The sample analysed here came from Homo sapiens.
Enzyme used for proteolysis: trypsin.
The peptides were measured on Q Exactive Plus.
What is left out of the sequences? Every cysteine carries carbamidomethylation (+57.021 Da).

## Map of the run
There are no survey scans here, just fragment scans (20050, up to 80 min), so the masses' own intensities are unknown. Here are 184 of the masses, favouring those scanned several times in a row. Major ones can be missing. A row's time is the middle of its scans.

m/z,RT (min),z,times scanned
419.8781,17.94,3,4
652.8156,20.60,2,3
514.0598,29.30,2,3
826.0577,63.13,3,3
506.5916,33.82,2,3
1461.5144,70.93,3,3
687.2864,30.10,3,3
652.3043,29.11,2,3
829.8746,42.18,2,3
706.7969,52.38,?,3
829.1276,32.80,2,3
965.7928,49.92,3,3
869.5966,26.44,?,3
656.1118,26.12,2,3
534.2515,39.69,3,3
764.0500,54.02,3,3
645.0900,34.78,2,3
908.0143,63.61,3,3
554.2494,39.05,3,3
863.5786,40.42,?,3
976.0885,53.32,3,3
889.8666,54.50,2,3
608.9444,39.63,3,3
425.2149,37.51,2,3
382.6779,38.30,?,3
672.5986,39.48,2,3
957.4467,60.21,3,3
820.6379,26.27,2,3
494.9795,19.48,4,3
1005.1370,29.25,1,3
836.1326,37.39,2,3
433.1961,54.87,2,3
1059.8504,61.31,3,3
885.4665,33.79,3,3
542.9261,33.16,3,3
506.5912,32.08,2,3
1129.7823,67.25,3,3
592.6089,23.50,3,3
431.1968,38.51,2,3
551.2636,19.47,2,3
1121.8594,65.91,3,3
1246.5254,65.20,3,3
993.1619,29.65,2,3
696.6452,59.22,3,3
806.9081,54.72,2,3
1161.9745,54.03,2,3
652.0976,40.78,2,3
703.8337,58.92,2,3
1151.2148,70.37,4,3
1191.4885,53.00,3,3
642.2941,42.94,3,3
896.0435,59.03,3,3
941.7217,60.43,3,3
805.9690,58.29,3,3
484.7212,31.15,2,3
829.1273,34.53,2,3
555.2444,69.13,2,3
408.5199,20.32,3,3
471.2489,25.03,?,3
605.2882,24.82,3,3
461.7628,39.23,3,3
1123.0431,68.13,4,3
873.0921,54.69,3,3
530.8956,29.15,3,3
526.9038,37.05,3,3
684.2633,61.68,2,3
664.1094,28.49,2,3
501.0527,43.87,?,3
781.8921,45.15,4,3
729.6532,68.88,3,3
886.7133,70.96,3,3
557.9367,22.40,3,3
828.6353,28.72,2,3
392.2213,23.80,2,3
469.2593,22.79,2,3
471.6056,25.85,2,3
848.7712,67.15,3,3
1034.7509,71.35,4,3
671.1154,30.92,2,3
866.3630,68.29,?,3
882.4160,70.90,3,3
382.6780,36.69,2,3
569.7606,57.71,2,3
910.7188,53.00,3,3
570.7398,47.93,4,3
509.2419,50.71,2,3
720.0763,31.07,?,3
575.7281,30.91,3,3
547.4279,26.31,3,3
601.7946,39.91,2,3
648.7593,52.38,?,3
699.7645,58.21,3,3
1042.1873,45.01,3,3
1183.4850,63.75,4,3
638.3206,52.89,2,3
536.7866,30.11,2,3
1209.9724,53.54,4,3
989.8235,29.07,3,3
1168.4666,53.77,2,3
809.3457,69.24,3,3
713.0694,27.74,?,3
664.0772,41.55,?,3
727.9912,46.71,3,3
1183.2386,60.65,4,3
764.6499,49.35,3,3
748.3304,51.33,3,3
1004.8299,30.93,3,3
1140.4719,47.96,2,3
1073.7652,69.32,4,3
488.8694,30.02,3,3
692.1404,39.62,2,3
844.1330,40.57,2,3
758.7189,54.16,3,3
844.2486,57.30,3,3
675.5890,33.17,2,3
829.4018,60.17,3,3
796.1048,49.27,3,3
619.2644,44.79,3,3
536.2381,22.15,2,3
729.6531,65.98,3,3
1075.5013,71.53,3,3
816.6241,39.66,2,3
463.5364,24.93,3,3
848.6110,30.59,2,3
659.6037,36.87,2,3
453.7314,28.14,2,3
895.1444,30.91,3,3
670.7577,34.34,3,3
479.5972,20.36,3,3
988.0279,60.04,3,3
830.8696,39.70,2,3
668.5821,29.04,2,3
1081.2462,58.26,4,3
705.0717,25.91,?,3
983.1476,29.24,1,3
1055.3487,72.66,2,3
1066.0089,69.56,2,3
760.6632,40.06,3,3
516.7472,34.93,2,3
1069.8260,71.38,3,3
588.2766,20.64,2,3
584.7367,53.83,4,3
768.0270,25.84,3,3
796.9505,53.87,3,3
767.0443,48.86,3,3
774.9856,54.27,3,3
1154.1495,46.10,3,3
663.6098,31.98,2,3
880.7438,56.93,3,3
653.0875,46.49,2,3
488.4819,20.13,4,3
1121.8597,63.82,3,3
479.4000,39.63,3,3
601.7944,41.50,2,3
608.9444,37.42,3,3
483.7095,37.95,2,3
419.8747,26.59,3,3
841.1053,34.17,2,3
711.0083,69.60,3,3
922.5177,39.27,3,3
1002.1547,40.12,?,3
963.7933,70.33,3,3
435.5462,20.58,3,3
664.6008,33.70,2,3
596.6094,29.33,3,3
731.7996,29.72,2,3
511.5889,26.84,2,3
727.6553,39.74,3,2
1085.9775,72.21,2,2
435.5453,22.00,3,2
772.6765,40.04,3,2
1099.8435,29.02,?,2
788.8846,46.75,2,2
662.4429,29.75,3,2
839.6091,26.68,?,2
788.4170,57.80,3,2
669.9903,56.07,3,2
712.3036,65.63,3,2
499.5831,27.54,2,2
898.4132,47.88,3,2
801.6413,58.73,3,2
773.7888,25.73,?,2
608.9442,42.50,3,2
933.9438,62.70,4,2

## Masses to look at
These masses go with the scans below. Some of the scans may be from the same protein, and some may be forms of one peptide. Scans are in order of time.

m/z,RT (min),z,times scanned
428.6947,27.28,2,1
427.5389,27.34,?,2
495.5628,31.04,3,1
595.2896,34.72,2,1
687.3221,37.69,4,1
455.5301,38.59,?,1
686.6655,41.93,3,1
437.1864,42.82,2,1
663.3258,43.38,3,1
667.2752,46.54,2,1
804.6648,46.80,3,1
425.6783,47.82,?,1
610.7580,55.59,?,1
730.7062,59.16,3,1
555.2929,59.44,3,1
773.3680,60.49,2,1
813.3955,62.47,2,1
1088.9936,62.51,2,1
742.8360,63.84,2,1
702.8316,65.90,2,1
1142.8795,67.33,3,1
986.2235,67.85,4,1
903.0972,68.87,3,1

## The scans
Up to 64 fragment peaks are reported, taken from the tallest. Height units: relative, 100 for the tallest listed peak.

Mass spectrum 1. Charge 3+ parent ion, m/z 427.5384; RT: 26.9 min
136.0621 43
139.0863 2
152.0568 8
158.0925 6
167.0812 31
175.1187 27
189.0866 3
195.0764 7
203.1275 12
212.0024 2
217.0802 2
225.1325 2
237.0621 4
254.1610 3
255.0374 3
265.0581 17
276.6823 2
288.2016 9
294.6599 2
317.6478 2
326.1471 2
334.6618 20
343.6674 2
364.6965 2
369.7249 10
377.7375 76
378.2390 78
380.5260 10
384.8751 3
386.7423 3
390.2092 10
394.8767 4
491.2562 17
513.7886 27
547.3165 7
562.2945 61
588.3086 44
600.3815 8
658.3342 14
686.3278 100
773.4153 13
Possible sequences:
* SS(+79.97)PRPEGTTLR (60%)
* S(+79.97)SPRPEGTTLR (30%)
Fragments explained for the leading candidate:
158.09: y_1-NH3
175.12: y_1
255.04: b_2
288.20: y_2
394.88: p-H3PO4^3+
513.79: y_9^2+
547.32: y_5
773.42: y_7

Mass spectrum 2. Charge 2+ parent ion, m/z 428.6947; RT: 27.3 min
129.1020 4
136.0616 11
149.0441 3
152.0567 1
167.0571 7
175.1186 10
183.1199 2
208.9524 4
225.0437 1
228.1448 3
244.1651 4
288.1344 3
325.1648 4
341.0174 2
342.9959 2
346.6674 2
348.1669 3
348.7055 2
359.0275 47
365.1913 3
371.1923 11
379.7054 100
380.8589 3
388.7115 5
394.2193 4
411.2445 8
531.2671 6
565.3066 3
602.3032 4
Possible sequences: unassigned

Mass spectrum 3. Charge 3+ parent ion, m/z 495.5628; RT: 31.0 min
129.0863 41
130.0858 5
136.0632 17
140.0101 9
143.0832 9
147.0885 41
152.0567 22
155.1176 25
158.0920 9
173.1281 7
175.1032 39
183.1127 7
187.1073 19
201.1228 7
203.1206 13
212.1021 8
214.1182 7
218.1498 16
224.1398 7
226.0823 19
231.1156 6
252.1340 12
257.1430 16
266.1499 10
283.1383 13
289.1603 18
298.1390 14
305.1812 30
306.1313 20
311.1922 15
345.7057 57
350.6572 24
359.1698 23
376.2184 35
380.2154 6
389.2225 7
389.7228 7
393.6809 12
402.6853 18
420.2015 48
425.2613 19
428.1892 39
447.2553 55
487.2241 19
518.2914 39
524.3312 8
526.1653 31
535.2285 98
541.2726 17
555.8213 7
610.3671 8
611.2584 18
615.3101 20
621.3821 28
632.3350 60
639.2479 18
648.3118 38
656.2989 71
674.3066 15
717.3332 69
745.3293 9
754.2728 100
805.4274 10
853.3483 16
Possible sequences:
* S(+79.97)RSDIDVNAAASAK (55%)
* SRS(+79.97)DIDVNAAASAK (45%)
Fragments explained for the leading candidate:
130.09: y_1-NH3
140.01: a_1
201.12: y_2-NH3
214.12: internal-AAA
218.15: y_2
305.18: y_3
376.22: y_4
428.19: b_4-H3PO4
447.26: y_5
518.29: y_6
526.17: b_4
541.27: b_5-H3PO4
615.31: y_7-NH3
632.34: y_7
639.25: b_5
656.30: b_6-H3PO4
754.27: b_6
853.35: b_7

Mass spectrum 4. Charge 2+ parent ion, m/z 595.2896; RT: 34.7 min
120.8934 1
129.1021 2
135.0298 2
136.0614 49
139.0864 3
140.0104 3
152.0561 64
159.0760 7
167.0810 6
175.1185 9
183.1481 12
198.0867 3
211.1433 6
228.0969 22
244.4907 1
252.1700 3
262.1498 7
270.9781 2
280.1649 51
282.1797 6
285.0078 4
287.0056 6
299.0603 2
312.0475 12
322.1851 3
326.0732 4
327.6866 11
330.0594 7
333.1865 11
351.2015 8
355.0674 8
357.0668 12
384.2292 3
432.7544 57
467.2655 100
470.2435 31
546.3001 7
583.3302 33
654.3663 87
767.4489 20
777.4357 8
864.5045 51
Possible sequences:
* SAS(+79.97)PLALHASR (99%)
Peaks accounted for:
159.08: b_2
175.12: y_1
183.15: internal-PL-CO
211.14: internal-PL
228.10: b_3-H3PO4
262.15: y_2
282.18: internal-PLA
322.19: internal-ALH
326.07: b_3
327.69: y_6^2+
333.19: y_3
384.23: y_7^2+
432.75: y_8^2+
467.27: y_9-H3PO4^2+
470.24: y_4
546.30: p-H3PO4^2+
583.33: y_5
654.37: y_6
767.45: y_7
864.50: y_8

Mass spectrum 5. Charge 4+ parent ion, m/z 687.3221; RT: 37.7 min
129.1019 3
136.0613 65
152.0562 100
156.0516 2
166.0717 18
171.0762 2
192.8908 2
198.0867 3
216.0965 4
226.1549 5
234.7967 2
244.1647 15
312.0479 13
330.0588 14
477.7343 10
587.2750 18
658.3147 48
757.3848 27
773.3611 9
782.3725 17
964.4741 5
Possible sequences:
* RLDSDAVNTIESQSVS(+79.97)PDHNKEPK (55%)
* RLDSDAVNTIES(+79.97)QSVSPDHNKEPK (15%)
* RLDSDAVNTIESQS(+79.97)VSPDHNKEPK (15%)
* RLDSDAVNT(+79.97)IESQSVSPDHNKEPK (10%)
Fragments explained for the leading candidate:
129.10: y_1-H2O
226.15: y_2-H2O
244.16: y_2
477.73: b_9-H2O^2+
587.28: b_5
658.31: b_6
757.38: b_7
782.37: y_14-H3PO4^2+
964.47: y_8

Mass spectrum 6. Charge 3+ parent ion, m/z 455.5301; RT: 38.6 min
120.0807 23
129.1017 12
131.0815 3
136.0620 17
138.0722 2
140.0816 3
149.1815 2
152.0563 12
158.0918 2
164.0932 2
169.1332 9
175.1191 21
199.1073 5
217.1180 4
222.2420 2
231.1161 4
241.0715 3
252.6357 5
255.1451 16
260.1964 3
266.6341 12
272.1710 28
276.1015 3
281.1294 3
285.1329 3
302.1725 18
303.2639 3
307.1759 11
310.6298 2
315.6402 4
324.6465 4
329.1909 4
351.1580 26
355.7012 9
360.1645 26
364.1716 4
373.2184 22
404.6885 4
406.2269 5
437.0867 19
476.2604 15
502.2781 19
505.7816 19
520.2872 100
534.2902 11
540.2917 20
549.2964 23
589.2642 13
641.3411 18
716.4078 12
Possible sequences:
* ASS(+79.97)RS(+79.97)PVFTPR (50%)
* AS(+79.97)SRS(+79.97)PVFTPR (40%)
* AS(+79.97)S(+79.97)RSPVFTPR (10%)
Fragments explained for the leading candidate:
120.08: immonium F
131.08: a_2
158.09: y_1-NH3
175.12: y_1
199.11: internal-TP
255.15: y_2-NH3
272.17: y_2
276.10: b_5-H3PO4^2+
373.22: y_3
502.28: y_4-H2O
520.29: y_4
716.41: y_6

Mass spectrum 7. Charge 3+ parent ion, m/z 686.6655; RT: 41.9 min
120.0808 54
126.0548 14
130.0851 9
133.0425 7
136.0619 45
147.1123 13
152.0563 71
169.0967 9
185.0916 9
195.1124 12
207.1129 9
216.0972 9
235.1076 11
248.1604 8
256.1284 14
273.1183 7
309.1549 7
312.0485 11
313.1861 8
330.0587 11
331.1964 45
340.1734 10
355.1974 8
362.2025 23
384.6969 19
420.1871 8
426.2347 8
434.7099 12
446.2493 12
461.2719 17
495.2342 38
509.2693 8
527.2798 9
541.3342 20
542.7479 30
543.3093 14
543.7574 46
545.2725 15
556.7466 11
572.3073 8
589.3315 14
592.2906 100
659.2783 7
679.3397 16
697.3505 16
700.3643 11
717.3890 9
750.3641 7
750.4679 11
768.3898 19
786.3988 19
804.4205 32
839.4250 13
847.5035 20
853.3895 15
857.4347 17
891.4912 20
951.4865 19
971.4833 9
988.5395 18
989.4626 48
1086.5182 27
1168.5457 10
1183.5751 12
Possible sequences: unknown

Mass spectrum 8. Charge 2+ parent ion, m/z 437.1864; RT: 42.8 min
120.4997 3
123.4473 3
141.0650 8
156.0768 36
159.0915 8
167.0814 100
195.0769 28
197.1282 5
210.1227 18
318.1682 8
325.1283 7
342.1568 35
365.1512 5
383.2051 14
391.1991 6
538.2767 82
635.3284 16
Possible sequences:
* AS(+79.97)PPVWH (99%)
Peaks accounted for:
141.07: b_2-H3PO4
156.08: y_1
159.09: immonium W
197.13: internal-PV
318.17: y_5^2+
342.16: y_2
383.21: internal-PVW
538.28: y_4
635.33: y_5

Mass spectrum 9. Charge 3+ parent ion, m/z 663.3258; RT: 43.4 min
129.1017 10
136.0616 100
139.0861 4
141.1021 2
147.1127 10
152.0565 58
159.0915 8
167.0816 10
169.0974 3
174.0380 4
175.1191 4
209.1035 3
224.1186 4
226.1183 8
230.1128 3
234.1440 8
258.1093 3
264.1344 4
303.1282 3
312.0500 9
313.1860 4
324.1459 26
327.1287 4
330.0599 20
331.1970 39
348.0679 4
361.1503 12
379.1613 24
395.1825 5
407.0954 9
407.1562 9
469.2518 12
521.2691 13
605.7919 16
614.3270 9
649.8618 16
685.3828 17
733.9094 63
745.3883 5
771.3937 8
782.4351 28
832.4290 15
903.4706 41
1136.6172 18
Possible sequences:
* QES(+79.97)PPAAAVRPFTPQPSK (90%)
Peaks accounted for:
129.10: y_1-H2O
147.11: y_1
230.11: a_2
234.14: y_2
258.11: b_2
313.19: y_3-H2O
327.13: b_3-H3PO4
331.20: y_3
407.10: b_3-H2O
649.86: y_12^2+
685.38: y_13^2+
733.91: y_14^2+
782.44: y_15^2+

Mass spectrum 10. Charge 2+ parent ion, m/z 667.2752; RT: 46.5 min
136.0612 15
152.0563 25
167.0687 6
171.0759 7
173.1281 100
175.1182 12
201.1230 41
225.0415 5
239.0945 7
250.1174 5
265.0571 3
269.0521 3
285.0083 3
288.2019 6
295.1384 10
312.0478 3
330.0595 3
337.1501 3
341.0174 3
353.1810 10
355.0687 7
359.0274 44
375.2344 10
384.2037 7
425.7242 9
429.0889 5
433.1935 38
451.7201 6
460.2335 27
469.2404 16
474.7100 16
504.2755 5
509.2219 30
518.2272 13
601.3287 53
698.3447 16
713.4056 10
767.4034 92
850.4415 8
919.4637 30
Possible sequences:
* SIST(+79.97)PS(+79.97)PESLR (95%)
Peaks accounted for:
173.13: a_2
175.12: y_1
201.12: b_2
265.06: internal-PS(+79.97)
269.05: internal-ST(+79.97)
288.20: y_2
375.23: y_3
384.20: y_7-H3PO4^2+
433.19: y_7^2+
474.71: y_8-H3PO4^2+
504.28: y_4
518.23: y_9-H3PO4^2+
601.33: y_5
767.40: y_7-H3PO4

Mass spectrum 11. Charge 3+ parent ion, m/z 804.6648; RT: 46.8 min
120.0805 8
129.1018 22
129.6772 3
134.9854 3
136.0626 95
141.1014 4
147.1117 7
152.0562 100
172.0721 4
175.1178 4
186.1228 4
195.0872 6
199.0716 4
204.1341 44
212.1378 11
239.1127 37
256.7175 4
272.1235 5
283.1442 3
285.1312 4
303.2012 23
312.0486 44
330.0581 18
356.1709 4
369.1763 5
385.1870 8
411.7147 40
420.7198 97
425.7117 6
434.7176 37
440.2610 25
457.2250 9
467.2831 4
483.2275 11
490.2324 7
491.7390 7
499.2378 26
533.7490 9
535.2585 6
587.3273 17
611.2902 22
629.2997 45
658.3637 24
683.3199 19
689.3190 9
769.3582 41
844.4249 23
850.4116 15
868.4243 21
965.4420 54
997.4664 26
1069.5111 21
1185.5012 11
Possible sequences: none found

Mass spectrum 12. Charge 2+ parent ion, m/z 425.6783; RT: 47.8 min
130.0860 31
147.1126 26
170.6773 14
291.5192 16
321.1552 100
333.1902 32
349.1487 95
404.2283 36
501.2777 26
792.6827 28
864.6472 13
Possible sequences:
* (-17.03)-QAS(+79.97)PAWK (99%)
Peaks accounted for:
130.09: y_1-NH3
147.11: y_1
333.19: y_2
349.15: b_4-H3PO4
404.23: y_3
501.28: y_4

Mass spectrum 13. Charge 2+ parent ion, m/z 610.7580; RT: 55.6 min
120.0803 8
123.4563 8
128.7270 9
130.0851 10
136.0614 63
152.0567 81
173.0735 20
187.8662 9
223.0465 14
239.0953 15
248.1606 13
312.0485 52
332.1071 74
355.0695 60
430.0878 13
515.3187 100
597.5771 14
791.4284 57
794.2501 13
Possible sequences:
* S(+79.97)MMFEPGLTK (90%)
Peaks accounted for:
120.08: immonium F
130.09: y_1-NH3
248.16: y_2
332.11: b_3-H3PO4
430.09: b_3
515.32: y_5
791.43: y_7

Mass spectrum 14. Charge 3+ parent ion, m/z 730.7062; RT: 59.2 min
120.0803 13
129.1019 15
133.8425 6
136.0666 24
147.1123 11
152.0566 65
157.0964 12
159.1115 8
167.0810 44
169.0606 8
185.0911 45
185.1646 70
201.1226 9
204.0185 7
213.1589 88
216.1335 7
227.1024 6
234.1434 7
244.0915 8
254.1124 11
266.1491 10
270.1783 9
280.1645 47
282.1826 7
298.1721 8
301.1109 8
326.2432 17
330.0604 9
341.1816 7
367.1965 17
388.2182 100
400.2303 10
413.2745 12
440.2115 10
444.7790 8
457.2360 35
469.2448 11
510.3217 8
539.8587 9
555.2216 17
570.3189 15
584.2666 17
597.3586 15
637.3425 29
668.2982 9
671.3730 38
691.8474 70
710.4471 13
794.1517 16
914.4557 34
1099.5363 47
Possible sequences:
* VLLSPSIPSVGQDQTLS(+79.97)PGSK (99%)
Peaks accounted for:
129.10: y_1-H2O
147.11: y_1
157.10: internal-VG
167.08: internal-SP-H2O
185.09: internal-SP
185.16: a_2
201.12: internal-LS
213.16: b_2
216.13: y_2-H2O
234.14: y_2
244.09: internal-QD
301.11: internal-GQD
326.24: b_3
341.18: internal-PSVG
388.22: y_4
413.27: b_4
457.24: y_5-H3PO4
510.32: b_5
555.22: y_5
570.32: y_6-H3PO4
584.27: internal-PSVGQD
597.36: b_6
668.30: y_6
671.37: y_7-H3PO4
691.85: y_14-H3PO4^2+
710.45: b_7
914.46: y_9-H3PO4
1099.54: y_11-H3PO4

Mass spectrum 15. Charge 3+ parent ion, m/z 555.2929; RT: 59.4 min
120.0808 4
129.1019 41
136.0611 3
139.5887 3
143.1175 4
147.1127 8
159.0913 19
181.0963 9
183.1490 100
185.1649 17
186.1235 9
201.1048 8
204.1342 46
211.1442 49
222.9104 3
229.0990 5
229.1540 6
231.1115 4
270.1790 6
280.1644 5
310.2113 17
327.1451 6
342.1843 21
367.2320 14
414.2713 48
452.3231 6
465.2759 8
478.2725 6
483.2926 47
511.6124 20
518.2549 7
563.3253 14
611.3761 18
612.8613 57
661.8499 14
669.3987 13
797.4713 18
Possible sequences:
* MPIVGLGTWKS(+79.97)PLGK (99%)
Peaks accounted for:
129.10: y_1-H2O
147.11: y_1
159.09: immonium W
183.15: internal-PI-CO
186.12: y_2-H2O
201.10: a_2
204.13: y_2
211.14: internal-PI
229.10: b_2
270.18: internal-IVG
310.21: internal-PIV
342.18: b_3
367.23: internal-PIVG
414.27: y_4
478.27: y_9-H3PO4^2+
483.29: y_5-H3PO4
511.61: y_14^3+
518.25: y_9-H2O^2+
563.33: y_11-H3PO4^2+
612.86: y_12-H3PO4^2+
661.85: y_12^2+
669.40: y_13-H3PO4^2+
797.47: y_7-H3PO4

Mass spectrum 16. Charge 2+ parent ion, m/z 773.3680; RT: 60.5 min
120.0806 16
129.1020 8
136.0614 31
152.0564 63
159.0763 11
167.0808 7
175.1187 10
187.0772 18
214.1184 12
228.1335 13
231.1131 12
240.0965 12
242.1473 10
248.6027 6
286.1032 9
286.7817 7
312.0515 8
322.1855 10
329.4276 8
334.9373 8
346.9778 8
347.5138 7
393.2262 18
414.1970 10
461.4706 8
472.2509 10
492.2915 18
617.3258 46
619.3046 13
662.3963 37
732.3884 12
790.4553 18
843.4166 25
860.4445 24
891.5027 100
Possible sequences:
* ASDT(+79.97)SLTQGIVAFR (50%)
* ASDTS(+79.97)LTQGIVAFR (45%)
Fragments explained for the leading candidate:
120.08: immonium F
159.08: b_2
175.12: y_1
322.19: y_2
393.23: y_3
492.29: y_4
662.40: y_6
790.46: y_7
891.50: y_8

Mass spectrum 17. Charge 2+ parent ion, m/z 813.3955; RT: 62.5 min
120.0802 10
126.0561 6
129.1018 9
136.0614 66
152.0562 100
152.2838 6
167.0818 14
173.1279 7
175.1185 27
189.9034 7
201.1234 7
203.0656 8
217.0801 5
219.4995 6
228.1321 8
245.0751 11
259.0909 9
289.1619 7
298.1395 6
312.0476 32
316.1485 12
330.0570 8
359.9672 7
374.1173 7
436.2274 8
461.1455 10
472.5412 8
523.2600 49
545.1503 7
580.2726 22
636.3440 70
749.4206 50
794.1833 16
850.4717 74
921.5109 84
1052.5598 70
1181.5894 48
Possible sequences:
* LSDEEMATILSFNR (99%)
Peaks accounted for:
120.08: immonium F
173.13: a_2
175.12: y_1
201.12: b_2
203.07: internal-SD
217.08: internal-DE-CO
245.08: internal-DE
259.09: internal-EE
289.16: y_2
298.14: b_3-H2O
316.15: b_3
374.12: internal-DEE
436.23: y_3
523.26: y_4
636.34: y_5
749.42: y_6
850.47: y_7
921.51: y_8
1052.56: y_9
1181.59: y_10

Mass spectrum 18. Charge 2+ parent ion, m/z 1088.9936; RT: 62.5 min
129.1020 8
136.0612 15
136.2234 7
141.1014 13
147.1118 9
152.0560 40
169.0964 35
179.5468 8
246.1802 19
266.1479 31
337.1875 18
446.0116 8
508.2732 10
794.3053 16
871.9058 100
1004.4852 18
Possible sequences:
* APPAPGPASGGS(+79.97)GEVDELFDVK (45%)
* APPAPGPAS(+79.97)GGSGEVDELFDVK (45%)
Fragments explained for the leading candidate:
129.10: y_1-H2O
141.10: a_2
147.11: y_1
169.10: b_2
246.18: y_2
266.15: b_3
337.19: b_4
508.27: y_4
871.91: y_18-H3PO4^2+
1004.49: y_21-H3PO4^2+

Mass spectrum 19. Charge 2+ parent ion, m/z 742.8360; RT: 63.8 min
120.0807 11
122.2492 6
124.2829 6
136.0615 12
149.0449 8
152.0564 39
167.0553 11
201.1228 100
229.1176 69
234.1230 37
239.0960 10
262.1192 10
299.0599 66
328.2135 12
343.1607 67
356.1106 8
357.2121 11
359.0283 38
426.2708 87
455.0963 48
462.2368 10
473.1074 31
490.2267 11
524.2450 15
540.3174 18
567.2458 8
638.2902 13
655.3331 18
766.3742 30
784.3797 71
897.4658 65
Possible sequences:
* DLNFLEDNPS(+79.97)LK (99%)
Peaks accounted for:
120.08: immonium F
201.12: a_2
229.12: b_2
234.12: internal-NF-CO
262.12: internal-NF
343.16: b_3
426.27: y_4-H3PO4
462.24: a_4
490.23: b_4
524.25: y_4
540.32: y_5-H3PO4
638.29: y_5
655.33: y_6-H3PO4
784.38: y_7-H3PO4
897.47: y_8-H3PO4

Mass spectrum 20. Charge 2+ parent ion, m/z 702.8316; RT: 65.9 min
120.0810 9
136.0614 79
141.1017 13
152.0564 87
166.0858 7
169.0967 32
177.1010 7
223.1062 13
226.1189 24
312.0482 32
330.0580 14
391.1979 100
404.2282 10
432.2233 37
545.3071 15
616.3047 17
Possible sequences:
* SS(+79.97)PPVLQGPAPAGF (70%)
* S(+79.97)SPPVLQGPAPAGF (10%)
Fragments explained for the leading candidate:
120.08: immonium F
166.09: y_1
223.11: y_2
226.12: internal-GPA
391.20: y_4
616.30: y_7

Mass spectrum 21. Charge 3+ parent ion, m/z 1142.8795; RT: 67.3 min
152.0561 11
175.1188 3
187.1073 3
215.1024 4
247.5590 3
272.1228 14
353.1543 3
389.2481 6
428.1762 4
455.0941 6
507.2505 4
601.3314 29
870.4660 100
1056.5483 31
Possible sequences:
* HNTPSLLEAALTQEAST(+79.97)PDSQVWPTAPDITR (20%)
* HNTPS(+79.97)LLEAALTQEASTPDSQVWPTAPDITR (15%)
* HNTPSLLEAALTQEASTPDS(+79.97)QVWPTAPDITR (10%)
* HNTPSLLEAALTQEAS(+79.97)TPDSQVWPTAPDITR (10%)
Fragments explained for the leading candidate:
175.12: y_1
272.12: internal-EAA
353.15: b_3
389.25: y_3
428.18: internal-PDSQ
601.33: y_5
870.47: y_8
1056.55: y_9

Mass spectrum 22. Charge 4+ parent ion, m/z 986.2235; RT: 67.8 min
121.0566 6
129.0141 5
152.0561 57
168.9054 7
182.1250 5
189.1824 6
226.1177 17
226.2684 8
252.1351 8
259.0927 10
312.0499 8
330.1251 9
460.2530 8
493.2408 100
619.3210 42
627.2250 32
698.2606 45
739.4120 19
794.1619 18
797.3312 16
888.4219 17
Possible sequences:
* (-17.03)-QQEEEAVELQPPPPAPLS(+79.97)PPPPAPTAPQPPGDPLM(+15.99)SR (50%)
* (-17.03)-QQEEEAVELQPPPPAPLSPPPPAPT(+79.97)APQPPGDPLM(+15.99)SR (10%)
Fragments explained for the leading candidate:
226.12: internal-QP
252.14: internal-PPG
259.09: internal-EE
460.25: internal-PPPPA
493.24: y_9^2+
619.32: y_5
627.23: b_5
698.26: b_6
797.33: b_7
888.42: y_8

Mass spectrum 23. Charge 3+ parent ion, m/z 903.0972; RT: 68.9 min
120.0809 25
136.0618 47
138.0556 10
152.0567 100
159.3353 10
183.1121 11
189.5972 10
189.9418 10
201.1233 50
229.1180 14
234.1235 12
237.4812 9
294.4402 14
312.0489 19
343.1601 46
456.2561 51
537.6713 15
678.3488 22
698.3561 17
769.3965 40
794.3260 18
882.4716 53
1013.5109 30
Possible sequences:
* DLNFLEDNPS(+79.97)LKDIMLANQPSPR (90%)
Peaks accounted for:
120.08: immonium F
201.12: a_2
229.12: b_2
343.16: b_3
456.26: y_4
698.36: y_6
769.40: y_7
882.47: y_8
1013.51: y_9

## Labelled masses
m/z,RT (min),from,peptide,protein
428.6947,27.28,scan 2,not assigned,-
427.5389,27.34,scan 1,SS(+79.97)PRPEGTTLR (site uncertain),SPEG
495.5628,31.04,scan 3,S(+79.97)RSDIDVNAAASAK (site uncertain),CLASP1
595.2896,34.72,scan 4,SAS(+79.97)PLALHASR,MICALL1
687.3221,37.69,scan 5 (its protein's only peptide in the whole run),RLDSDAVNTIESQSVS(+79.97)PDHNKEPK (site uncertain),TRIT1 (rests on one peptide)
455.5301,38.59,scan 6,ASS(+79.97)RS(+79.97)PVFTPR (site uncertain),VAV2
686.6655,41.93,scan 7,not assigned,-
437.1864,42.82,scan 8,AS(+79.97)PPVWH,EZHIP
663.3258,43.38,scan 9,QES(+79.97)PPAAAVRPFTPQPSK,TP53BP2
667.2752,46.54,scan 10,SIST(+79.97)PS(+79.97)PESLR,EZHIP
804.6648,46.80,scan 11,not assigned,-
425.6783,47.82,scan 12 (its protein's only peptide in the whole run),(-17.03)-QAS(+79.97)PAWK,MEA1 (rests on one peptide)
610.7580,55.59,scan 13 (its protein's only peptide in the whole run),S(+79.97)MMFEPGLTK,DAPK1 (rests on one peptide)
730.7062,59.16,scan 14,VLLSPSIPSVGQDQTLS(+79.97)PGSK,TP53BP2
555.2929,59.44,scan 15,MPIVGLGTWKS(+79.97)PLGK,AKR1B10
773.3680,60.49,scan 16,ASDT(+79.97)SLTQGIVAFR (site uncertain),SIK2
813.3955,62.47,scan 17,LSDEEMATILSFNR,AKR1B10 (or a close relative)
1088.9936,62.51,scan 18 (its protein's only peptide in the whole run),APPAPGPASGGS(+79.97)GEVDELFDVK (site uncertain),COPE (rests on one peptide)
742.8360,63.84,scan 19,DLNFLEDNPS(+79.97)LK,SIK2
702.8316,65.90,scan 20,SS(+79.97)PPVLQGPAPAGF (uncertain),"SEC16A, if the peptide is right"
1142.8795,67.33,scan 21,HNTPSLLEAALTQEAST(+79.97)PDSQVWPTAPDITR (only a guess),"EDC4, if the peptide is right"
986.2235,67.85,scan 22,(-17.03)-QQEEEAVELQPPPPAPLS(+79.97)PPPPAPTAPQPPGDPLM(+15.99)SR (uncertain),"PPP1R18, if the peptide is right"
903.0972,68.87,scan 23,DLNFLEDNPS(+79.97)LKDIMLANQPSPR,SIK2

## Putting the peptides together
- Scans 8 and 10: 2 peptides of EZH inhibitory protein (EZHIP, Q86X51). These scans cover residues 396-402 and 460-470 of its 503 residues.
- Scans 9 and 14: 2 peptides of Apoptosis-stimulating of p53 protein 2 (TP53BP2, Q13625). These scans cover residues 553-591 of its 1128 residues.
- Scans 15 and 17: 2 peptides of Aldo-keto reductase family 1 member B10 (AKR1B10, O60218). These scans cover residues 13-27 and 281-294 of its 316 residues. 1 of the peptides could also come from a close relative.
- Scans 16, 19 and 23: 3 peptides of Serine/threonine-protein kinase SIK2 (SIK2, Q9H0K1). These scans cover residues 525-547 and 586-599 of its 926 residues.